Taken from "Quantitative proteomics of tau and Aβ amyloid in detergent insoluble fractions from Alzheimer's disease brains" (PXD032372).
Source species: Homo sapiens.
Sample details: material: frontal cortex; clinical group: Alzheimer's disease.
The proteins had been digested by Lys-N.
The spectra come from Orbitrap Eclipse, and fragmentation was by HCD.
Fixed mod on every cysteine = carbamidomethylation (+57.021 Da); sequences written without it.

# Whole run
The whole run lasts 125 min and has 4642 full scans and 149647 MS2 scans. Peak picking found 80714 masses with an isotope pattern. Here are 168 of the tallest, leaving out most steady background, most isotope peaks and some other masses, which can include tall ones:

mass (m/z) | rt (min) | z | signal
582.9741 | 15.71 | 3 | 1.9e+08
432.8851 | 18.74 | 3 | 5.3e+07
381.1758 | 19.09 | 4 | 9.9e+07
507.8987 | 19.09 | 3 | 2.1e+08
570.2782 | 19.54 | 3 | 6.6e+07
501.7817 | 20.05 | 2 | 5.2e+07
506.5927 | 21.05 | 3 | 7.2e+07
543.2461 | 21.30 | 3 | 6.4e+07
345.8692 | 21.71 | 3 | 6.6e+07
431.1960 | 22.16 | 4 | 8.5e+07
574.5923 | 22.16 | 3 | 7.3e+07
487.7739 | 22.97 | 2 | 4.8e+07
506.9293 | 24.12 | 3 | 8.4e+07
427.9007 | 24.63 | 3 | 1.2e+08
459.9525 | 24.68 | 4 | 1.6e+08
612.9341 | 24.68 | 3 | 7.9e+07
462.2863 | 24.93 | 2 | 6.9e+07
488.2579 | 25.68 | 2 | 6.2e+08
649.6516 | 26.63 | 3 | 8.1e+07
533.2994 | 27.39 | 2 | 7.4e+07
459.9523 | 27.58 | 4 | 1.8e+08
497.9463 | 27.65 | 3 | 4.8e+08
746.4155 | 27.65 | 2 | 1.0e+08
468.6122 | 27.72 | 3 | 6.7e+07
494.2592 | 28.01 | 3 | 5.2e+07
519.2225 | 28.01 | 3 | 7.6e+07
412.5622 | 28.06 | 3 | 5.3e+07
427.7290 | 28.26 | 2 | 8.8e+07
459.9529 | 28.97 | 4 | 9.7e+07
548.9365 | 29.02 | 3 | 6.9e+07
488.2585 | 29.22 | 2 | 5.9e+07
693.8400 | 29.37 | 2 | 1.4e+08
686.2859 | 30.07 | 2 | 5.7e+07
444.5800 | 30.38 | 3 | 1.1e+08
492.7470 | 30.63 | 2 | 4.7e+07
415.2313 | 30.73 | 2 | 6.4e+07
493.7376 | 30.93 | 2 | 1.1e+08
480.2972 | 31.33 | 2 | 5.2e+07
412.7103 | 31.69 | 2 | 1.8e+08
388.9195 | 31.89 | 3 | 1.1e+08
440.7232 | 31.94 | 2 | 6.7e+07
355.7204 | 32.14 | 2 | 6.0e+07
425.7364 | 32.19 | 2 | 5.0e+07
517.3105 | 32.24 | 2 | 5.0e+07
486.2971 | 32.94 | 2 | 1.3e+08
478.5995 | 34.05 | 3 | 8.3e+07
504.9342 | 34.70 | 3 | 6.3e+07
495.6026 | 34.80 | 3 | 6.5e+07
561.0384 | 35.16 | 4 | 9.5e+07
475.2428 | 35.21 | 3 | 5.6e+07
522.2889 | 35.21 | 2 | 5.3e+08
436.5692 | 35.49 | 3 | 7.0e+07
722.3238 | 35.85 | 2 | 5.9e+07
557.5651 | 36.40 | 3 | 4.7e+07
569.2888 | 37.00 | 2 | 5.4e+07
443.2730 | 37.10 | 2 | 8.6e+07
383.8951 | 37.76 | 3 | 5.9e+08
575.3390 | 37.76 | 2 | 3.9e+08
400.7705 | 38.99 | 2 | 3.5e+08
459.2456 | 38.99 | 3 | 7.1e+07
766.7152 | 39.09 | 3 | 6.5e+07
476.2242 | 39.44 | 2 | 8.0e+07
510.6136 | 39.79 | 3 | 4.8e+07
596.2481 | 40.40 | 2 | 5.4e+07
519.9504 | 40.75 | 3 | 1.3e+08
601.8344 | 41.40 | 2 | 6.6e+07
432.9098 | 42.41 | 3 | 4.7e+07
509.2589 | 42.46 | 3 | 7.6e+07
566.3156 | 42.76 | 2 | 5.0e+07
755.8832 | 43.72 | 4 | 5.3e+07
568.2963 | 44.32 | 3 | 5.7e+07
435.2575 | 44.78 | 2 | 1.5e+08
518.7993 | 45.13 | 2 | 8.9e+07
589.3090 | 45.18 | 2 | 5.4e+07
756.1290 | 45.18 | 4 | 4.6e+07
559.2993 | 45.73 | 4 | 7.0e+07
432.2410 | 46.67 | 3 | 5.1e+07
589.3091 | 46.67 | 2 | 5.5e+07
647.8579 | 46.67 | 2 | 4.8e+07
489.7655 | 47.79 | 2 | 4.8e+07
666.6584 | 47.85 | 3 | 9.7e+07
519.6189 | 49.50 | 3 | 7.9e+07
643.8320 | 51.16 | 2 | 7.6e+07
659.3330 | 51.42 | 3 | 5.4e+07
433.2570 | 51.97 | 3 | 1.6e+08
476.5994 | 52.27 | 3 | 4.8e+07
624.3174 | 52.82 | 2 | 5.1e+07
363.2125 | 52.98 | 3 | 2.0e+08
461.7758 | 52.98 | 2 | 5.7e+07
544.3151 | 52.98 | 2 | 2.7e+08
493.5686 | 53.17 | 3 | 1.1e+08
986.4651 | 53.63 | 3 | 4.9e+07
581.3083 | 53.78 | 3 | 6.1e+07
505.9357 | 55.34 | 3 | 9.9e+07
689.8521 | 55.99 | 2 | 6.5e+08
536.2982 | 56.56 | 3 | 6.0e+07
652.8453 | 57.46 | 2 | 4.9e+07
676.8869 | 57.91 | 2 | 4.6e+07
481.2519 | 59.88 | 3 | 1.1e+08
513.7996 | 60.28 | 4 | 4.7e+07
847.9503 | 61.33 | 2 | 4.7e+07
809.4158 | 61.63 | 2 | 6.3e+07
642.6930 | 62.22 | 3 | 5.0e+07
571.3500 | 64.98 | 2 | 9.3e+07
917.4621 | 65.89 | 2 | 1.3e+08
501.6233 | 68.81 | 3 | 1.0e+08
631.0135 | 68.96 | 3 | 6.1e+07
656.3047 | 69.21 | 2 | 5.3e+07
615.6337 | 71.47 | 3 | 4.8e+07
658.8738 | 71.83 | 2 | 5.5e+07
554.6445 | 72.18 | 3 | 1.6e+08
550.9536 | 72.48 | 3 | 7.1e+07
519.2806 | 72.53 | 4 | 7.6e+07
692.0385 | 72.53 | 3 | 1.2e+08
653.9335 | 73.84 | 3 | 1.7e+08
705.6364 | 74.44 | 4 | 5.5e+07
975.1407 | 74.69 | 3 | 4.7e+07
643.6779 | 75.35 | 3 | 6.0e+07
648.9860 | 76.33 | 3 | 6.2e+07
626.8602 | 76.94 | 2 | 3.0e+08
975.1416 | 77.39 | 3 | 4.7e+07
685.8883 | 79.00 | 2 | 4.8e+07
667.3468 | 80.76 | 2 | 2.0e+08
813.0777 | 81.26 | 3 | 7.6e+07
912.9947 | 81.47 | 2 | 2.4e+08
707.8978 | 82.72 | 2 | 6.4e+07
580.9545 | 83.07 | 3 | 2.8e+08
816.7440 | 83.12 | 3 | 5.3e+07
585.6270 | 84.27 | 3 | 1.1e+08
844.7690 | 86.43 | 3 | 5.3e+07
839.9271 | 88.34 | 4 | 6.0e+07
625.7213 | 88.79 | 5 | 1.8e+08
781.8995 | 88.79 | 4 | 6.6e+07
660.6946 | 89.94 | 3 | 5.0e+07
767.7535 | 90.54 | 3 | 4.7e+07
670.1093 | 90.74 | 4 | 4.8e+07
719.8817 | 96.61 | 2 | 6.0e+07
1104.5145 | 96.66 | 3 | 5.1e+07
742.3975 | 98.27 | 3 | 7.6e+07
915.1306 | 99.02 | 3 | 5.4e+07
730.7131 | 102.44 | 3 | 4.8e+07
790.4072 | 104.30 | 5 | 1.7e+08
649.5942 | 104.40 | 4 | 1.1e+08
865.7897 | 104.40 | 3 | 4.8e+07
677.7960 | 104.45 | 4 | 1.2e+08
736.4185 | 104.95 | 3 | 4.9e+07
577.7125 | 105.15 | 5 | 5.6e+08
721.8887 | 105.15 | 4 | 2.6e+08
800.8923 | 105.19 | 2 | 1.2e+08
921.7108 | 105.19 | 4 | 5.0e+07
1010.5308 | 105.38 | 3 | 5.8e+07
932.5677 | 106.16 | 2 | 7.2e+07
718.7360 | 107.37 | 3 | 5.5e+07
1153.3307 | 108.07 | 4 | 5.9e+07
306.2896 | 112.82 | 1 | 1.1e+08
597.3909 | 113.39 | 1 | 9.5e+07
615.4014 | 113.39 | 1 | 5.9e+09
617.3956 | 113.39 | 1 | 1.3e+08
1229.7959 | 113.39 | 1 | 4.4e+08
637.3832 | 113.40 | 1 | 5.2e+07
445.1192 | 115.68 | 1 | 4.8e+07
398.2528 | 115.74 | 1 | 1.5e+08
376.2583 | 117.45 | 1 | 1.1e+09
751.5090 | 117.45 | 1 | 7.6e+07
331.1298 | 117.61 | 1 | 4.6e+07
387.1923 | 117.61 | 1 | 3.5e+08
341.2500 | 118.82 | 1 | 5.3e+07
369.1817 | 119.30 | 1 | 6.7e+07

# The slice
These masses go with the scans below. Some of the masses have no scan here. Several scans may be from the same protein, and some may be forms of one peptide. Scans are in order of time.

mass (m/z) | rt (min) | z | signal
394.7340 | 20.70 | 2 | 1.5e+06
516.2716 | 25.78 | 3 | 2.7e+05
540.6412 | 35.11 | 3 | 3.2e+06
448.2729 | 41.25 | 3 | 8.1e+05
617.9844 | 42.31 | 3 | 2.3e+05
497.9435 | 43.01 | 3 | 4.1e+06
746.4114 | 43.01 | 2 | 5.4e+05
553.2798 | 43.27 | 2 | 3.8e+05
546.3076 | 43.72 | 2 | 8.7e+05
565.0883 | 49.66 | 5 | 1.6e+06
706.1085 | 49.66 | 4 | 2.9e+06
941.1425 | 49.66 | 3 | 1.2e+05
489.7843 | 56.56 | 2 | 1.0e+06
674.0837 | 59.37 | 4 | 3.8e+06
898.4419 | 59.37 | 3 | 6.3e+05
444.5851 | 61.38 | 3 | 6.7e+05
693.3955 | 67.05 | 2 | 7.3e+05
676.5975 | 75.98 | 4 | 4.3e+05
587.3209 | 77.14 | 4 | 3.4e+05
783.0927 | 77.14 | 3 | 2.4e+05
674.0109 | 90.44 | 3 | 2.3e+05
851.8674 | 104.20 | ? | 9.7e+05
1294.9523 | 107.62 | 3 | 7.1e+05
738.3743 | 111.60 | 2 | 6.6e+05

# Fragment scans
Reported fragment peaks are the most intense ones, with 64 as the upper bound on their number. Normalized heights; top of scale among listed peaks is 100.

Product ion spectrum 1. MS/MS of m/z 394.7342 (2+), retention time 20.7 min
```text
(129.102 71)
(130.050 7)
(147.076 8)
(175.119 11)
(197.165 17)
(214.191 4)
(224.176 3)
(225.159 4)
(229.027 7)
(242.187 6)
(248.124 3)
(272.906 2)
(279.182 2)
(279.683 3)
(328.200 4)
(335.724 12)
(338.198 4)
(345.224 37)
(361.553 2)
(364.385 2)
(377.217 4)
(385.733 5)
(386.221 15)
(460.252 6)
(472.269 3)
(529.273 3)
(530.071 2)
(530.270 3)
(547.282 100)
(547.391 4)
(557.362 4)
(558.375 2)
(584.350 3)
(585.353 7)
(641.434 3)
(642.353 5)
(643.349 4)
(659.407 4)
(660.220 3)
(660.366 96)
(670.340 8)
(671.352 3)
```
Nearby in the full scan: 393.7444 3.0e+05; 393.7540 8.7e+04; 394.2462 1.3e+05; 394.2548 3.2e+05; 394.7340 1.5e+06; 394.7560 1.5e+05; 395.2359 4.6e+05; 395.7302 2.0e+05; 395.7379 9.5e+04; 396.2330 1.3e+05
Suggested sequence: KLSDGIR, 75% / KLSDGRL, 20%
Fragment ions, assuming the first: y_1 (175.119); a_2 (214.191); b_2-H2O (224.176); b_2-NH3 (225.159); b_2 (242.187); y_3-NH3 (328.200); y_3 (345.224); prec-H2O 2+ (385.733); prec-NH3 2+ (386.221); y_4 (460.252); y_5-H2O (529.273); y_5 (547.282); y_6-H2O (642.353); y_6 (660.366)

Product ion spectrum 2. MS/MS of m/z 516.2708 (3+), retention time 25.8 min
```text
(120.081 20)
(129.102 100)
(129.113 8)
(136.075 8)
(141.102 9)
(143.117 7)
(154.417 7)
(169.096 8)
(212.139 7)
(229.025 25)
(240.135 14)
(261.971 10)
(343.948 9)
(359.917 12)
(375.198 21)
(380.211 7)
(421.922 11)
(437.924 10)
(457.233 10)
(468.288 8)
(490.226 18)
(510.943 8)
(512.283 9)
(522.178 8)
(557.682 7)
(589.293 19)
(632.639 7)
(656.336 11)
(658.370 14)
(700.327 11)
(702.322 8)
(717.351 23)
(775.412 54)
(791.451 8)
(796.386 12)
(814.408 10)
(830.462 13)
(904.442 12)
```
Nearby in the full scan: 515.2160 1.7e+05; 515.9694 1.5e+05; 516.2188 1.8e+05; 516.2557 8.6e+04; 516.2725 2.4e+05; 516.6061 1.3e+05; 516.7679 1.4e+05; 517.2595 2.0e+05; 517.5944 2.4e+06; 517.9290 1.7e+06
Suggested sequence: KRMIETAQVDERA, 99%
Fragment ions: imm. R (129.113); y_3 (375.198); b_6 2+ (380.211); y_4 (490.226); y_5 (589.293); b_5 (658.370); y_6-NH3 (700.327); y_6 (717.351); b_7 (830.462)

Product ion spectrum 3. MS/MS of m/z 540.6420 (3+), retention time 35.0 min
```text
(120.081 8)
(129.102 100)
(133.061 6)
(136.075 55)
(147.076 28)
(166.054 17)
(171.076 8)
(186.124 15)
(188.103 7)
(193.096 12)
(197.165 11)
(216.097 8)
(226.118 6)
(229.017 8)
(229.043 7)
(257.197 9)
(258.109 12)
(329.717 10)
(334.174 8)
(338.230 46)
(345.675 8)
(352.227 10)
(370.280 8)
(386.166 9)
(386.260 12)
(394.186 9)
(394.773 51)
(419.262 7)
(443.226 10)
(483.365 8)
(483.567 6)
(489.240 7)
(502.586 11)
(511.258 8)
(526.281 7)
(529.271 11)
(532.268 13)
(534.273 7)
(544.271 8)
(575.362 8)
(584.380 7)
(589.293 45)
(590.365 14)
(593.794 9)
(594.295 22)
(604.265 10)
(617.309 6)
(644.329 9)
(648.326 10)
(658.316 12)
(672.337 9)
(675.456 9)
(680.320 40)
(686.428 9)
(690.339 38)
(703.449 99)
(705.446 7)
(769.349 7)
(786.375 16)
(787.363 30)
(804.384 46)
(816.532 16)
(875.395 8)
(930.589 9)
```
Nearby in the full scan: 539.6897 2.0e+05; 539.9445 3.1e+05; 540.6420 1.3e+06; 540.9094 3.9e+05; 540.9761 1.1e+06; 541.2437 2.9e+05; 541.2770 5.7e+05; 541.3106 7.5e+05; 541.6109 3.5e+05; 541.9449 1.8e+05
Suggested sequence: KKILGYINTGKQEGA, 99%
Fragment ions: b_2 2+ (129.102); imm. Y (136.075); y_2 (147.076); internal-GK (186.124); internal-NT-CO (188.103); internal-NT (216.097); b_2 (257.197); y_3-H2O (258.109); internal-LGY (334.174); y_7 2+ (345.675); b_6 2+ (352.227); b_3 (370.280); y_4-H2O (386.166); y_8-NH3 2+ (394.186); internal-GKQE (443.226); b_4 (483.365); y_5 (532.268); y_6 (589.293); y_12-NH3 2+ (617.309); a_6 (675.456); b_6-NH3 (686.428); y_7 (690.339); b_6 (703.449); y_8-H2O (786.375); y_8-NH3 (787.363); y_8 (804.384); b_7 (816.532)

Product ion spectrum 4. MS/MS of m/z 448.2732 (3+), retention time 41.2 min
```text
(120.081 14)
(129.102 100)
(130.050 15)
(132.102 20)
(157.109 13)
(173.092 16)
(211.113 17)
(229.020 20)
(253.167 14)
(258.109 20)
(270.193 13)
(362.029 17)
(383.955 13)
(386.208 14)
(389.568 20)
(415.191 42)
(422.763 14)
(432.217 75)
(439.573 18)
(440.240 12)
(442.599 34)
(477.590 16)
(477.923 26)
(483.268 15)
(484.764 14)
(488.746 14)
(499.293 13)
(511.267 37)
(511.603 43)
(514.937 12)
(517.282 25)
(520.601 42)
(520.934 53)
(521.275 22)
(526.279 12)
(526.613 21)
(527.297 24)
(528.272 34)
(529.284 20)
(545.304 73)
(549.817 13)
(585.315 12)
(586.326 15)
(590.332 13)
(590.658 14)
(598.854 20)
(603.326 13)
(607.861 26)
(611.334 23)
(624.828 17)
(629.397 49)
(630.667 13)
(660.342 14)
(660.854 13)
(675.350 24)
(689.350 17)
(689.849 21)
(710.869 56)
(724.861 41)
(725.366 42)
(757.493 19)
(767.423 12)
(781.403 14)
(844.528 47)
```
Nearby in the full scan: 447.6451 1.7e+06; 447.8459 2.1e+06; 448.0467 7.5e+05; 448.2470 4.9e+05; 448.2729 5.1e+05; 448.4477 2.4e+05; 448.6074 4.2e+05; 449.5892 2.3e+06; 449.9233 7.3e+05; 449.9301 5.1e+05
Suggested sequence: KEAGISKDRILI, 99%
Fragment ions: y_1 (132.102); b_4 (386.208); y_7 2+ (422.763); prec-NH3 3+ (442.599); b_9-NH3 2+ (484.764); b_5 (499.293); b_10 2+ (549.817); b_6 (586.326); y_11-H2O 2+ (598.854); y_11 2+ (607.861); y_5 (629.397); y_6 (757.493); y_7 (844.528)

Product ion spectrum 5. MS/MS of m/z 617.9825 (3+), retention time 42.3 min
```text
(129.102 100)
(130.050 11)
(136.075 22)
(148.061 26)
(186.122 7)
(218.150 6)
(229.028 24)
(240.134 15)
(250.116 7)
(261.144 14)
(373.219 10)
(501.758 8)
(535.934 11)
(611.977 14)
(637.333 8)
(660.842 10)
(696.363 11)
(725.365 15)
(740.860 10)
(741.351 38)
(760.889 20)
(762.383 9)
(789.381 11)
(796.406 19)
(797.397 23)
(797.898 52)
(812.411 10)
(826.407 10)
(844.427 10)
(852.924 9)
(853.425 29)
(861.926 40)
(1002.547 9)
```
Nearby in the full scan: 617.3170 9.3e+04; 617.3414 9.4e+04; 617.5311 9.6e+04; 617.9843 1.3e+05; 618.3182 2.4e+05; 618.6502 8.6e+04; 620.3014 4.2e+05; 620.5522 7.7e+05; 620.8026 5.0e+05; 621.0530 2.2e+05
Suggested sequence: KKSYALDGKEEAEAALE, 90%
Fragment ions: b_2 2+ (129.102); y_1-H2O (130.050); imm. Y (136.075); y_1 (148.061); internal-GK (186.122); y_2 (261.144); prec-H2O 3+ (611.977); b_12 2+ (660.842); b_13 2+ (725.365); b_14 2+ (760.889); b_15 2+ (796.406); b_16-NH3 2+ (844.427); y_16-H2O 2+ (853.425)

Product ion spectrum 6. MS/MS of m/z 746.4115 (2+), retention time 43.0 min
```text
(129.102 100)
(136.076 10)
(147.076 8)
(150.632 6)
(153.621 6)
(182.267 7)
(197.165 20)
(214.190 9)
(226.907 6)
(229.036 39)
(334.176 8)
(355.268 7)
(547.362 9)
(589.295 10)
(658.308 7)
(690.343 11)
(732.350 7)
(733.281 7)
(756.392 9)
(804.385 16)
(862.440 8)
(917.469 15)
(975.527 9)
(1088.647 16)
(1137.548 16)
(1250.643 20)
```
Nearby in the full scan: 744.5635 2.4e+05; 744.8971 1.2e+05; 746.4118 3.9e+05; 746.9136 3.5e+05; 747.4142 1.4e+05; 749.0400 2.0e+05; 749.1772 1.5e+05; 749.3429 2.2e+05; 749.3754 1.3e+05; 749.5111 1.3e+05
Relative to scan 3, this peptide measures about 128.10 Da lighter. Shared peaks include scan 3's y_2, y_6, y_7 and y_8. Shifted by that mass: that scan's b_4 to 355.268 (b_3 here).
Suggested sequence: KILGYINTGKQEGA, 99%
Fragment ions: imm. Y (136.076); y_2 (147.076); a_2 (214.190); internal-LGY (334.176); b_3 (355.268); y_6 (589.295); y_7 (690.343); y_8 (804.385); y_9 (917.469); b_10 (1088.647); y_11 (1137.548); y_12 (1250.643)

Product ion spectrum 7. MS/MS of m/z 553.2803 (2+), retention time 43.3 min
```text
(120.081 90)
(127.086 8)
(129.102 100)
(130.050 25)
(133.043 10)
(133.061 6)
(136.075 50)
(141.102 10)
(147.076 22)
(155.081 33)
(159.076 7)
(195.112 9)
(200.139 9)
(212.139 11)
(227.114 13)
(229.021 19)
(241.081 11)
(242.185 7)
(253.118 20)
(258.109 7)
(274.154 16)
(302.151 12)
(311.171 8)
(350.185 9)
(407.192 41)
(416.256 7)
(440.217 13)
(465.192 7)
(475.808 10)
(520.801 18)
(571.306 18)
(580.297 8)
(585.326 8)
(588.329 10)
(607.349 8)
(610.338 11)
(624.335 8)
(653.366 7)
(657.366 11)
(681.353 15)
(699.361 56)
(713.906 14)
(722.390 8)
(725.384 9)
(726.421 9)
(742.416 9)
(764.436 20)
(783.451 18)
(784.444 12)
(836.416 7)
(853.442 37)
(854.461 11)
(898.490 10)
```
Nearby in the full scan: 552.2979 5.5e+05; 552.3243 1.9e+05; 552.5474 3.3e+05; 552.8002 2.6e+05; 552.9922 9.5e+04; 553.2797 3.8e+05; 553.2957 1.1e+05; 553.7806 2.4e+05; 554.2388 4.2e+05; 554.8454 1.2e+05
Suggested sequence: KAEELQPGFS, 85%
Fragment ions: imm. F (120.081); b_2 (200.139); y_2 (253.118); internal-PGF (302.151); b_3-H2O (311.171); b_6 2+ (350.185); y_4 (407.192); b_4-H2O (440.217); b_5 (571.306); b_6-H2O (681.353); b_6 (699.361); b_8-NH3 (836.416); b_8 (853.442)

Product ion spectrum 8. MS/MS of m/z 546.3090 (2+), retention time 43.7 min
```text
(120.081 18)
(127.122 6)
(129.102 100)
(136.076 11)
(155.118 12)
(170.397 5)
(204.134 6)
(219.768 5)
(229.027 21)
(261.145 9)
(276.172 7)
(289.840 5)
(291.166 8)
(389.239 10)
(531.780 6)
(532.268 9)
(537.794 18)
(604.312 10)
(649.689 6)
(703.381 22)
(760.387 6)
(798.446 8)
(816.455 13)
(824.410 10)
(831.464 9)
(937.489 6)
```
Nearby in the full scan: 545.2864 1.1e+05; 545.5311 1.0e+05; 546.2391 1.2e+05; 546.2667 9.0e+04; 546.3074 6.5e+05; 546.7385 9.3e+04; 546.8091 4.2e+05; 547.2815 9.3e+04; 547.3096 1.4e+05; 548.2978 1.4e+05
Suggested sequence: KFAADAVKLE, 90%
Fragment ions: imm. F (120.081); y_2 (261.145); b_2 (276.172); y_3 (389.239); prec-NH3 2+ (537.794); b_6 (604.312); b_7 (703.381); y_8-H2O (798.446); y_8 (816.455); b_8 (831.464)

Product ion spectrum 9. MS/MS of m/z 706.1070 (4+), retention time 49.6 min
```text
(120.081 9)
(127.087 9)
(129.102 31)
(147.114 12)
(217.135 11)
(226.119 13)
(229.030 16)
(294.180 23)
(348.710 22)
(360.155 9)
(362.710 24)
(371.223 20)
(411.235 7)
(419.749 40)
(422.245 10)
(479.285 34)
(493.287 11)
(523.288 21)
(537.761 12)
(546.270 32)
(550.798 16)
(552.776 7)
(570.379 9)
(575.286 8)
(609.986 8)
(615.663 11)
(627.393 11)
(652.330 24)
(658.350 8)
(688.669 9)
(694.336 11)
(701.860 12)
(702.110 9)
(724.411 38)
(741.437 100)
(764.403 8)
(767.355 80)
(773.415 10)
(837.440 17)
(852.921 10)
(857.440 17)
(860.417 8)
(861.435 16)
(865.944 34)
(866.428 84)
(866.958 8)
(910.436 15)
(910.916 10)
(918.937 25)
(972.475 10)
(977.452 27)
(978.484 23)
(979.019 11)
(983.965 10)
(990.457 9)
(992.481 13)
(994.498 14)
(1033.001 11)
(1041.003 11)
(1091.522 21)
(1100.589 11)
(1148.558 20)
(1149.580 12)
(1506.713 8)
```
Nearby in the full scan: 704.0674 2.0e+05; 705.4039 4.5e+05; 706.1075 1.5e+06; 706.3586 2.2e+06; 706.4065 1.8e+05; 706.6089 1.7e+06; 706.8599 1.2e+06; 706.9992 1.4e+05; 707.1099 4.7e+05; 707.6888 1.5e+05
Suggested sequence: KSRVVGNPFDSKTEQGPQVDETQFK, 99%
Fragment ions: imm. F (120.081); y_1-H2O (129.102); y_1 (147.114); internal-PQ (226.119); y_2 (294.180); internal-PFD (360.155); b_7-NH3 2+ (362.710); b_7 2+ (371.223); b_8-NH3 2+ (411.235); b_8 2+ (419.749); y_3 (422.245); b_9 2+ (493.287); y_4 (523.288); y_9-NH3 2+ (537.761); y_9 2+ (546.270); b_10 2+ (550.798); b_5 (570.379); internal-PFDSK (575.286); b_17 3+ (609.986); b_6 (627.393); y_5 (652.330); b_12 2+ (658.350); y_18 3+ (694.336); prec-NH3 4+ (701.860); prec-NH3 4+ iso1 (702.110); b_7-NH3 (724.411); b_7 (741.437); b_14-H2O 2+ (764.403); y_6 (767.355); b_14 2+ (773.415); b_15 2+ (837.440); y_15-NH3 2+ (852.921); b_16-NH3 2+ (857.440); y_15 2+ (861.435); b_16 2+ (865.944); y_7 (866.428); y_16-NH3 2+ (910.436); y_16 2+ (918.937); y_8-NH3 (977.452); b_18 2+ (978.484); y_17-NH3 2+ (983.965); y_17 2+ (992.481); y_8 (994.498); y_18 2+ (1041.003); y_9 (1091.522); b_10 (1100.589); y_10 (1148.558); y_13 (1506.713)

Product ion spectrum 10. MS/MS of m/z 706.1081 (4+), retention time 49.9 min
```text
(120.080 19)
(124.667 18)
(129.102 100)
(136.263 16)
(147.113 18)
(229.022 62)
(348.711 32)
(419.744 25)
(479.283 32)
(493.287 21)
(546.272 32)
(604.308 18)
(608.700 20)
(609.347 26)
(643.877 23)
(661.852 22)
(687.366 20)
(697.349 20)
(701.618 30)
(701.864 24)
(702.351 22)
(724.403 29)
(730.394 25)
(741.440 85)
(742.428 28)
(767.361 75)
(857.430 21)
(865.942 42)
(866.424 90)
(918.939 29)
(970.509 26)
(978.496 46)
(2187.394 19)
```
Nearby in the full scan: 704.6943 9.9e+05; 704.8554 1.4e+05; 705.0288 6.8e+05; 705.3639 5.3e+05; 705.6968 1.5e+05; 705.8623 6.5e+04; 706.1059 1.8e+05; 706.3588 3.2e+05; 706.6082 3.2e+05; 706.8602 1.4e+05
The same precursor as scan 9 and at about the same time. The peaks in common include that scan's b_9 2+, b_16 2+, b_18 2+, y_1, y_6, y_7, y_9 2+ and y_16 2+.
Suggested sequence: KSRVVGNPFDSKTEQGPQVDETQFK, 90%
Fragment ions: imm. F (120.080); y_1-H2O (129.102); y_1 (147.113); b_8 2+ (419.744); b_9 2+ (493.287); y_9 2+ (546.272); prec-H2O 4+ (701.618); prec-NH3 4+ (701.864); b_7-NH3 (724.403); b_7 (741.440); y_6 (767.361); b_16-NH3 2+ (857.430); b_16 2+ (865.942); y_7 (866.424); y_16 2+ (918.939); b_18 2+ (978.496)

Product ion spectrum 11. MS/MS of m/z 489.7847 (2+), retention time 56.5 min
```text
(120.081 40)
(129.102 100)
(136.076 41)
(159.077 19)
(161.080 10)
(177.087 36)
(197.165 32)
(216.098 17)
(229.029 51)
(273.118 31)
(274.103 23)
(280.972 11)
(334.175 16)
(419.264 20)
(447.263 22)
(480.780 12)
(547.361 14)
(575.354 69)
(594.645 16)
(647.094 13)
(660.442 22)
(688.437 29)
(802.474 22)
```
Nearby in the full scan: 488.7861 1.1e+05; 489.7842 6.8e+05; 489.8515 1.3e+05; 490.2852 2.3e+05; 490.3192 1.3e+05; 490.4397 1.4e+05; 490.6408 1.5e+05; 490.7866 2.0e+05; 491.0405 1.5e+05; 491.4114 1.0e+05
Suggested sequence: KILGYINTG, 90%
Fragment ions: imm. Y (136.076); y_2-H2O (159.077); y_2 (177.087); internal-NT (216.098); y_3-H2O (273.118); y_3-NH3 (274.103); internal-LGY (334.175); internal-ILGY (447.263); prec-H2O 2+ (480.780); a_5 (547.361); b_5 (575.354); a_6 (660.442); b_6 (688.437); b_7 (802.474)

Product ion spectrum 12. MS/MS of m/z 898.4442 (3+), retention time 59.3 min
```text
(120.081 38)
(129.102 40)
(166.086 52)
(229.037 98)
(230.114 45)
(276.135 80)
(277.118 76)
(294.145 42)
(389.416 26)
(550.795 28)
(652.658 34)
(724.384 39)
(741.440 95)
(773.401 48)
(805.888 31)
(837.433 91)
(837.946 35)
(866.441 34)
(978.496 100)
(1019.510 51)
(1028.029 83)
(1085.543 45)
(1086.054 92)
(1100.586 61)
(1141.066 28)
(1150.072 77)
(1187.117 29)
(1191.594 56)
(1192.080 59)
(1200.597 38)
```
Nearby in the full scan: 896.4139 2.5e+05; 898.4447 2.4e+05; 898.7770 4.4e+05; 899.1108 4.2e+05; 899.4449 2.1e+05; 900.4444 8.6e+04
Relative to scan 9, this peptide measures about 128.09 Da lighter. Shared peaks include scan 9's b_7, b_10, b_10 2+, b_14 2+, b_15 2+ and b_18 2+. Moved by the same mass: that scan's y_2 to 166.086 (y_1 here).
Suggested sequence: KSRVVGNPFDSKTEQGPQVDETQF, 90%
Fragment ions: imm. F (120.081); y_1 (166.086); internal-TQ (230.114); y_2-H2O (276.135); y_2-NH3 (277.118); y_2 (294.145); b_10 2+ (550.795); b_7 (741.440); b_14 2+ (773.401); b_15 2+ (837.433); b_18 2+ (978.496); b_19-NH3 2+ (1019.510); b_19 2+ (1028.029); b_20 2+ (1085.543); b_20 2+ iso1 (1086.054); b_10 (1100.586); b_21-H2O 2+ (1141.066); b_21 2+ (1150.072); b_22-H2O 2+ (1191.594); b_22-NH3 2+ (1192.080); b_22 2+ (1200.597)

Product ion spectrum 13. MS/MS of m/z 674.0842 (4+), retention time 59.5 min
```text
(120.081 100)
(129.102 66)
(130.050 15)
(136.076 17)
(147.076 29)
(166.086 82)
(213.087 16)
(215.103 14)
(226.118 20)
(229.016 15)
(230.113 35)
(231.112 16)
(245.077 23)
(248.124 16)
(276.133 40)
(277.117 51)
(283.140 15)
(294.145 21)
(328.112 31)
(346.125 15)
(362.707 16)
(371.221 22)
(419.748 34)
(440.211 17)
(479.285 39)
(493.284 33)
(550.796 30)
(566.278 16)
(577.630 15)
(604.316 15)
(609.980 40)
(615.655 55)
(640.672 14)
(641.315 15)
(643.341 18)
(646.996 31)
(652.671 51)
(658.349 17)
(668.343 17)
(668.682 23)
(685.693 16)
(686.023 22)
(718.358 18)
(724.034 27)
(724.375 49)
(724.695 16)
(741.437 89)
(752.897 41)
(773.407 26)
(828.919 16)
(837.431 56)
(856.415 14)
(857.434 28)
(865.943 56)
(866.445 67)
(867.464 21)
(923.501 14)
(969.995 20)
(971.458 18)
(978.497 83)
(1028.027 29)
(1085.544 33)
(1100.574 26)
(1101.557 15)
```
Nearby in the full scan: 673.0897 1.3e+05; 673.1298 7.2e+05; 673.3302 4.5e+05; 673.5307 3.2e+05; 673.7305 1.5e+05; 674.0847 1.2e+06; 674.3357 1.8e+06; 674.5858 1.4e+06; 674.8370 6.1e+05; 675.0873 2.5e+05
Same neutral mass as scan 12, in a different charge state and at about the same time. Recurring here: that scan's b_10 2+, b_14 2+, b_15 2+, b_18 2+, b_19 2+, b_20 2+, y_1 and y_2.
Suggested sequence: KSRVVGNPFDSKTEQGPQVDETQF, 99%
Fragment ions: imm. F (120.081); y_1 (166.086); internal-VD (215.103); internal-PQ (226.118); internal-TQ (230.113); internal-DE (245.077); y_2-H2O (276.133); y_2-NH3 (277.117); internal-QGP (283.140); y_2 (294.145); internal-DET-H2O (328.112); internal-DET (346.125); b_7-NH3 2+ (362.707); b_7 2+ (371.221); b_8 2+ (419.748); internal-PQVD (440.211); b_9 2+ (493.284); b_10 2+ (550.796); b_16 3+ (577.630); b_17 3+ (609.980); b_18 3+ (652.671); b_12 2+ (658.349); b_19 3+ (685.693); b_19 3+ iso1 (686.023); b_20 3+ (724.034); b_20 3+ iso1 (724.375); b_7 (741.437); b_14 2+ (773.407); b_15-NH3 2+ (828.919); b_15 2+ (837.431); b_16-NH3 2+ (857.434); b_16 2+ (865.943); b_16 2+ iso1 (866.445); b_18-NH3 2+ (969.995); b_18 2+ (978.497); b_19 2+ (1028.027); b_20 2+ (1085.544); b_10 (1100.574)

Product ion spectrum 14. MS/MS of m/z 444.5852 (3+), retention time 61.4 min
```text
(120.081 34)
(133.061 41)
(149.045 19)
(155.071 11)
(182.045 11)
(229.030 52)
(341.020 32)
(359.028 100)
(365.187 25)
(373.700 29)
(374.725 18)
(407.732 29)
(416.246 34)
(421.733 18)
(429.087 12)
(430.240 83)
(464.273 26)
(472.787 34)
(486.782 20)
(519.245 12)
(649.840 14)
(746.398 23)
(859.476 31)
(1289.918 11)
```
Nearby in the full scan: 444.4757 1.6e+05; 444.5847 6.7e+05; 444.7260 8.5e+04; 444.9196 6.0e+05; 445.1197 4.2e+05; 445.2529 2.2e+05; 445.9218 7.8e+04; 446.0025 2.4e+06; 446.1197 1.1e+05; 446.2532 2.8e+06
Suggested sequence: KREGFQLLLNN, 90%
Fragment ions: imm. F (120.081); y_1 (133.061); b_6-NH3 2+ (365.187); b_6 2+ (373.700); b_7-NH3 2+ (421.733); b_7 2+ (430.240); b_8 2+ (486.782); b_6 (746.398); b_7 (859.476)

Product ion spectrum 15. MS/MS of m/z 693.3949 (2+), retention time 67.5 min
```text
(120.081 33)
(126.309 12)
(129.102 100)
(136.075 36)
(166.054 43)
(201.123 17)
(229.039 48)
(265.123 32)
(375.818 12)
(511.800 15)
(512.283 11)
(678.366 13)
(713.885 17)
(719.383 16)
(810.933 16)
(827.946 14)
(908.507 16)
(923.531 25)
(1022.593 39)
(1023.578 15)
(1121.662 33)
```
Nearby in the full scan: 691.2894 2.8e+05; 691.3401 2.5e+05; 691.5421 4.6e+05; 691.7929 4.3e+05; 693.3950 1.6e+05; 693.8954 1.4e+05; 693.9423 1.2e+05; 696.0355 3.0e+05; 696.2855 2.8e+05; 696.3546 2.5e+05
Suggested sequence: KLGPALATGNVVVM(+15.99), 90%
Fragment ions: y_1 (166.054); y_2-CH4SO (201.123); y_2 (265.123); b_11 2+ (511.800); b_10 (923.531); b_11 (1022.593); y_11-CH4SO (1023.578); b_12 (1121.662)

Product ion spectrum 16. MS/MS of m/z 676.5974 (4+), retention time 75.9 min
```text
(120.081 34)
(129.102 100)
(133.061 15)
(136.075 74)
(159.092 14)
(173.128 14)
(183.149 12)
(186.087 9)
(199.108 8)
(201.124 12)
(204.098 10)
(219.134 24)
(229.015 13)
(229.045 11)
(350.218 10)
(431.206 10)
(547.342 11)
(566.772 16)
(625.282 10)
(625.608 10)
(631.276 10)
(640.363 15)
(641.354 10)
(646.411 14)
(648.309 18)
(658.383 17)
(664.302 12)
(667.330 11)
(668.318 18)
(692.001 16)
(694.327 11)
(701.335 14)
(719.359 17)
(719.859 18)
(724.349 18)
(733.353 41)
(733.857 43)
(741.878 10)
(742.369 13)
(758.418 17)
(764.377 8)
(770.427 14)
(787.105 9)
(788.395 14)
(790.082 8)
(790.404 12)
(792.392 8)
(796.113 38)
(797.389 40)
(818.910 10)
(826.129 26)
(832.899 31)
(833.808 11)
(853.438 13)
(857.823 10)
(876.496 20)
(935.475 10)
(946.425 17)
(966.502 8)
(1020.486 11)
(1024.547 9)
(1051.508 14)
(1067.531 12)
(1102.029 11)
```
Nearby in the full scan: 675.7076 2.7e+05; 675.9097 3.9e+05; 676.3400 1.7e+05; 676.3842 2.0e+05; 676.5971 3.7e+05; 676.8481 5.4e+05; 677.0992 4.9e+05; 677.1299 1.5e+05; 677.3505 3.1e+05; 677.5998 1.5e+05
Suggested sequence: KMSGSGRELGEYGLQAYTEVKTVTV, 90%
Fragment ions: imm. Y (136.075); y_2-H2O (201.124); y_2 (219.134); y_5 (547.342); b_11 2+ (566.772); y_6 (646.411); b_12 2+ (648.309); b_14-H2O 2+ (724.349); b_14 2+ (733.353); b_14 2+ iso1 (733.857); y_7-NH3 (758.418); b_15-H2O 2+ (788.395); b_15 2+ (797.389); b_16 2+ (832.899); y_8 (876.496); b_19-H2O 2+ (1020.486)

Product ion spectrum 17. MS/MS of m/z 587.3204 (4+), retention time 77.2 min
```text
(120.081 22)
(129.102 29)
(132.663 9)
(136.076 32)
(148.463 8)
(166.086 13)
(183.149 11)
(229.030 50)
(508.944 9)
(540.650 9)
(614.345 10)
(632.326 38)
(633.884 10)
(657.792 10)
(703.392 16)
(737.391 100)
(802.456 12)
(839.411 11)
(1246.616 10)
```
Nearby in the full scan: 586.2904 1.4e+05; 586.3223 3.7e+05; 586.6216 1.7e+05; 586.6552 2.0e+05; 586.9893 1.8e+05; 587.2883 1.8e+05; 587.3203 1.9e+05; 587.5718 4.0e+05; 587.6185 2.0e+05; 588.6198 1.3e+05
Suggested sequence: KVTLTCVAPLSGVDFQLRRGE, 90%
Fragment ions: imm. F (120.081); b_12 2+ (614.345); y_11 2+ (632.326); b_6 (703.392); y_13 2+ (737.391); b_7 (802.456); y_11-NH3 (1246.616)

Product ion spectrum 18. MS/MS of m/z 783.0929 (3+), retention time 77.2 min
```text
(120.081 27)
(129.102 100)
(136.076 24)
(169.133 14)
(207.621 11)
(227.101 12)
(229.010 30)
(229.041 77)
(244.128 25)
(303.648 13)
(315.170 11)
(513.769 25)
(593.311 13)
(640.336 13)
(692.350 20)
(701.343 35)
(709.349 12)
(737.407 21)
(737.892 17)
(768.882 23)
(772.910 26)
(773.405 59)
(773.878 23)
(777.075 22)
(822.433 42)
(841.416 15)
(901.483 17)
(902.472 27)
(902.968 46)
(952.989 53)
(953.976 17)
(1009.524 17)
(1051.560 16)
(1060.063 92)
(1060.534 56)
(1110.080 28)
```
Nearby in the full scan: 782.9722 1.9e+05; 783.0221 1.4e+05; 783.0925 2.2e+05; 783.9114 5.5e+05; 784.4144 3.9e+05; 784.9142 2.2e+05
Suggested sequence: KVTLTCVAPLSGVDFQLRRGE as its M+1 isotope, 90%
Fragment ions: imm. F (120.081); internal-SGV (244.128); y_13 2+ (737.407); y_14 2+ (772.910); y_14 2+ iso1 (773.405); prec-NH3 3+ (777.075); y_15 2+ (822.433); y_16 2+ (902.472); y_16 2+ iso1 (902.968); y_17 2+ (952.989); y_18 2+ (1009.524); y_19 2+ (1060.063)

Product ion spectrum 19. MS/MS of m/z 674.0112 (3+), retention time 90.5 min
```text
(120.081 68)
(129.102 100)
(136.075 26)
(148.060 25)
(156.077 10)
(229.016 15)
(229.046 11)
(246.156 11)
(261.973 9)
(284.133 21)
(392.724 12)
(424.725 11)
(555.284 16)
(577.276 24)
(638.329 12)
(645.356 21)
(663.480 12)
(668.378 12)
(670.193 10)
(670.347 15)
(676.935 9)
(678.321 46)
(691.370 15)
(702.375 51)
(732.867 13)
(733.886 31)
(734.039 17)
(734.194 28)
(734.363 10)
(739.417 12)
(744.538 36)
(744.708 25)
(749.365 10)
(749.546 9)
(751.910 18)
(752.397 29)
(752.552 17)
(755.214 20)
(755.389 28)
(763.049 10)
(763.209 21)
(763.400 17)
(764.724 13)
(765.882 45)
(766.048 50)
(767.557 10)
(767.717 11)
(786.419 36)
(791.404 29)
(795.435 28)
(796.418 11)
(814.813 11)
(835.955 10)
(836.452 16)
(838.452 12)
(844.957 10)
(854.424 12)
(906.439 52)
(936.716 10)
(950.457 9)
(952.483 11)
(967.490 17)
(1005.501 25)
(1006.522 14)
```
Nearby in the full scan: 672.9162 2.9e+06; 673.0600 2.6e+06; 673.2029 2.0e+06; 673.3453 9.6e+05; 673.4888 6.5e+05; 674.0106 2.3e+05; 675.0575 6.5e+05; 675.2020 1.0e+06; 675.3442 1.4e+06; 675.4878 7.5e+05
Suggested sequence: KGGLSTFFEAQDALSAIHQ, 90%
Fragment ions: imm. F (120.081); y_2 (284.133); y_5 (555.284); y_6 (668.378); b_7 (691.370); y_7 (739.417); b_8 (838.452); y_8 (854.424); b_9-NH3 (950.457); b_9 (967.490)
Probable co-eluting peptide: KLTGM(+15.99)AFRVPTANVSVVDLTCRLE (4+, m/z 674.11): y_1 (148.060); y_4 (577.276); y_5 (678.321); y_6 (791.404); y_8 (1005.501)

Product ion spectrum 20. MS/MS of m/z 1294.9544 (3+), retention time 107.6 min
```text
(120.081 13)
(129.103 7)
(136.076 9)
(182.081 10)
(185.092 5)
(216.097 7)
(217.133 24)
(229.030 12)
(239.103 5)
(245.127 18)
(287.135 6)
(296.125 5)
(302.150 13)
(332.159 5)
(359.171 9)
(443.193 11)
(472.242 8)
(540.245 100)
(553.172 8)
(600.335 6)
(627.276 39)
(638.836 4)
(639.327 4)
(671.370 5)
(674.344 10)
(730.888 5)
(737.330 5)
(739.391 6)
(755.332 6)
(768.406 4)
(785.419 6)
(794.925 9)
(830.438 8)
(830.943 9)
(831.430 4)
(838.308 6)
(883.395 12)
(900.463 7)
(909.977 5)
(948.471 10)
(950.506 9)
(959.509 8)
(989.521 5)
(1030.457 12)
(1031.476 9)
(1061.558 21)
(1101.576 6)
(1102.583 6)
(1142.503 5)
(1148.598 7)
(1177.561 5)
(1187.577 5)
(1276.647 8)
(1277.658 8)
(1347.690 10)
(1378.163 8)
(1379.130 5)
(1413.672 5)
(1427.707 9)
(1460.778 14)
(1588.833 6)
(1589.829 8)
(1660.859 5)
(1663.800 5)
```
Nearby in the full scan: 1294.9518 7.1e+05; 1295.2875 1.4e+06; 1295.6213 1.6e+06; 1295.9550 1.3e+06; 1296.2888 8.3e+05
Suggested sequence: KDLDKANYLSQALQAGTVWVNCYDVFGAQSPFGGY, 99%
Fragment ions: imm. F (120.081); imm. Y (136.076); y_1 (182.081); internal-SP (185.092); internal-SQ (216.097); internal-PF-CO (217.133); y_2 (239.103); internal-PF (245.127); internal-SQA (287.135); y_3 (296.125); internal-PFG (302.150); internal-SPF (332.159); internal-PFGG (359.171); y_4 (443.193); b_4 (472.242); y_5 (540.245); internal-NCYD (553.172); b_5 (600.335); y_6 (627.276); b_11 2+ (638.836); b_6 (671.370); b_12 2+ (674.344); b_13 2+ (730.888); y_7-H2O (737.330); y_7 (755.332); b_7 (785.419); b_14 2+ (794.925); b_15 2+ (830.438); b_15 2+ iso1 (830.943); y_9 (883.395); b_17-H2O 2+ (900.463); b_8 (948.471); b_18-NH3 2+ (950.506); y_10 (1030.457); b_9 (1061.558); b_20 2+ (1101.576); b_10 (1148.598); b_11 (1276.647); b_11 iso1 (1277.658); b_12 (1347.690); b_13 (1460.778); b_14 (1588.833); b_14 iso1 (1589.829); b_30-NH3 2+ (1663.800)

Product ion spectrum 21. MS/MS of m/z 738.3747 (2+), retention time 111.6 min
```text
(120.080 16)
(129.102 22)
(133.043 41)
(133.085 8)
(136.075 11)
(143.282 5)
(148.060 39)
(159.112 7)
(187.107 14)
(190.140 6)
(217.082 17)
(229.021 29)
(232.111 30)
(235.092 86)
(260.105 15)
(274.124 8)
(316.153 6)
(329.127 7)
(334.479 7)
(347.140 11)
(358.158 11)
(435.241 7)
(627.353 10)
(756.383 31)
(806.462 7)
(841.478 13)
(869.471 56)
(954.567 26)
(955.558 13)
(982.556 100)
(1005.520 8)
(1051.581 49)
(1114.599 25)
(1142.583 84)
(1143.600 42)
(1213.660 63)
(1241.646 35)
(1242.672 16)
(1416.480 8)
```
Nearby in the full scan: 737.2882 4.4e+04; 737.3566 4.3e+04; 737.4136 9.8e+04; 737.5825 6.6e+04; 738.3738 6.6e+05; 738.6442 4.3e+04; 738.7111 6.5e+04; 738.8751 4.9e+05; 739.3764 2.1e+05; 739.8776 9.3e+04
Suggested sequence: (+42.01)-SDILRELLCVSE, 99%
Fragment ions: imm. C(cam) (133.043); y_1 (148.060); internal-VS-CO (159.112); internal-VS (187.107); a_2 (217.082); internal-CV-CO (232.111); y_2 (235.092); internal-CV (260.105); internal-LC (274.124); y_3-H2O (316.153); internal-CVS-H2O (329.127); internal-CVS (347.140); b_3 (358.158); b_7 2+ (435.241); b_5 (627.353); b_6 (756.383); a_7 (841.478); b_7 (869.471); b_8 (982.556); y_8 (1005.520); b_9 (1142.583); y_10-H2O (1213.660); b_10 (1241.646)

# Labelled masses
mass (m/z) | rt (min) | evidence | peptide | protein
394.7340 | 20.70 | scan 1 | KLSDGIR (uncertain) | TALDO1, if the peptide is right
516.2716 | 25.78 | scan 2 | KRMIETAQVDERA | RAB21
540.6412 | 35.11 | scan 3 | KKILGYINTGKQEGA | ALDH2
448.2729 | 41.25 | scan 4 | KEAGISKDRILI | TALDO1
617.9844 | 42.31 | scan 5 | KKSYALDGKEEAEAALE | RMDN3
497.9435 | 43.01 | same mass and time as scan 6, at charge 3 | KILGYINTGKQEGA | ALDH2
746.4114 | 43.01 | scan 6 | KILGYINTGKQEGA | ALDH2
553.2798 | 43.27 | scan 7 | KAEELQPGFS | RMDN3
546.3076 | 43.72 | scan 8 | KFAADAVKLE | TALDO1
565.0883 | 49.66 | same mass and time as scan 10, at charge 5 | KSRVVGNPFDSKTEQGPQVDETQFK | ALDH2
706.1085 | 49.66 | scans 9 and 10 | KSRVVGNPFDSKTEQGPQVDETQFK | ALDH2
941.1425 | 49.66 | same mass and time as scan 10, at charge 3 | KSRVVGNPFDSKTEQGPQVDETQFK | ALDH2
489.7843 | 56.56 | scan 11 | KILGYINTG | ALDH2
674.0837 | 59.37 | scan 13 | KSRVVGNPFDSKTEQGPQVDETQF | ALDH2
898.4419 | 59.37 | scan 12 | KSRVVGNPFDSKTEQGPQVDETQF | ALDH2
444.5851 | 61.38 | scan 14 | KREGFQLLLNN | RMDN3
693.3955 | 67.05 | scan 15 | KLGPALATGNVVVM(+15.99) | ALDH2
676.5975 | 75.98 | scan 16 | KMSGSGRELGEYGLQAYTEVKTVTV | ALDH2
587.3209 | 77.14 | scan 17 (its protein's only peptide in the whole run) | KVTLTCVAPLSGVDFQLRRGE | A1BG (rests on one peptide)
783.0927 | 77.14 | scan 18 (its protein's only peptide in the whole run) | KVTLTCVAPLSGVDFQLRRGE as its M+1 isotope | A1BG (rests on one peptide)
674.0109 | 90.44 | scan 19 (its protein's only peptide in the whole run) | KGGLSTFFEAQDALSAIHQ | EXOC2 (rests on one peptide)
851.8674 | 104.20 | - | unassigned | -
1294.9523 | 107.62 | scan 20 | KDLDKANYLSQALQAGTVWVNCYDVFGAQSPFGGY | ALDH2
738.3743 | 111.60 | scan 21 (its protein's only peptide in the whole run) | (+42.01)-SDILRELLCVSE | INPP1 (rests on one peptide)

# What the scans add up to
- Scans 3, 6, 9, 10, 11, 12, 13, 15, 16 and 20: 8 peptides of Aldehyde dehydrogenase, mitochondrial (ALDH2, P05091). These scans cover residues 195-208, 344-382 and 451-510 of its 517 residues.
- Scans 4 and 8: 2 peptides of Transaldolase (TALDO1, P37837). These scans cover residues 130-141 and 314-323 of its 337 residues. Scan 1 may belong here too.
- Scans 5, 7 and 14: 3 peptides of Regulator of microtubule dynamics protein 3 (RMDN3, Q96TC7). These scans cover residues 256-266, 297-313 and 408-417 of its 470 residues.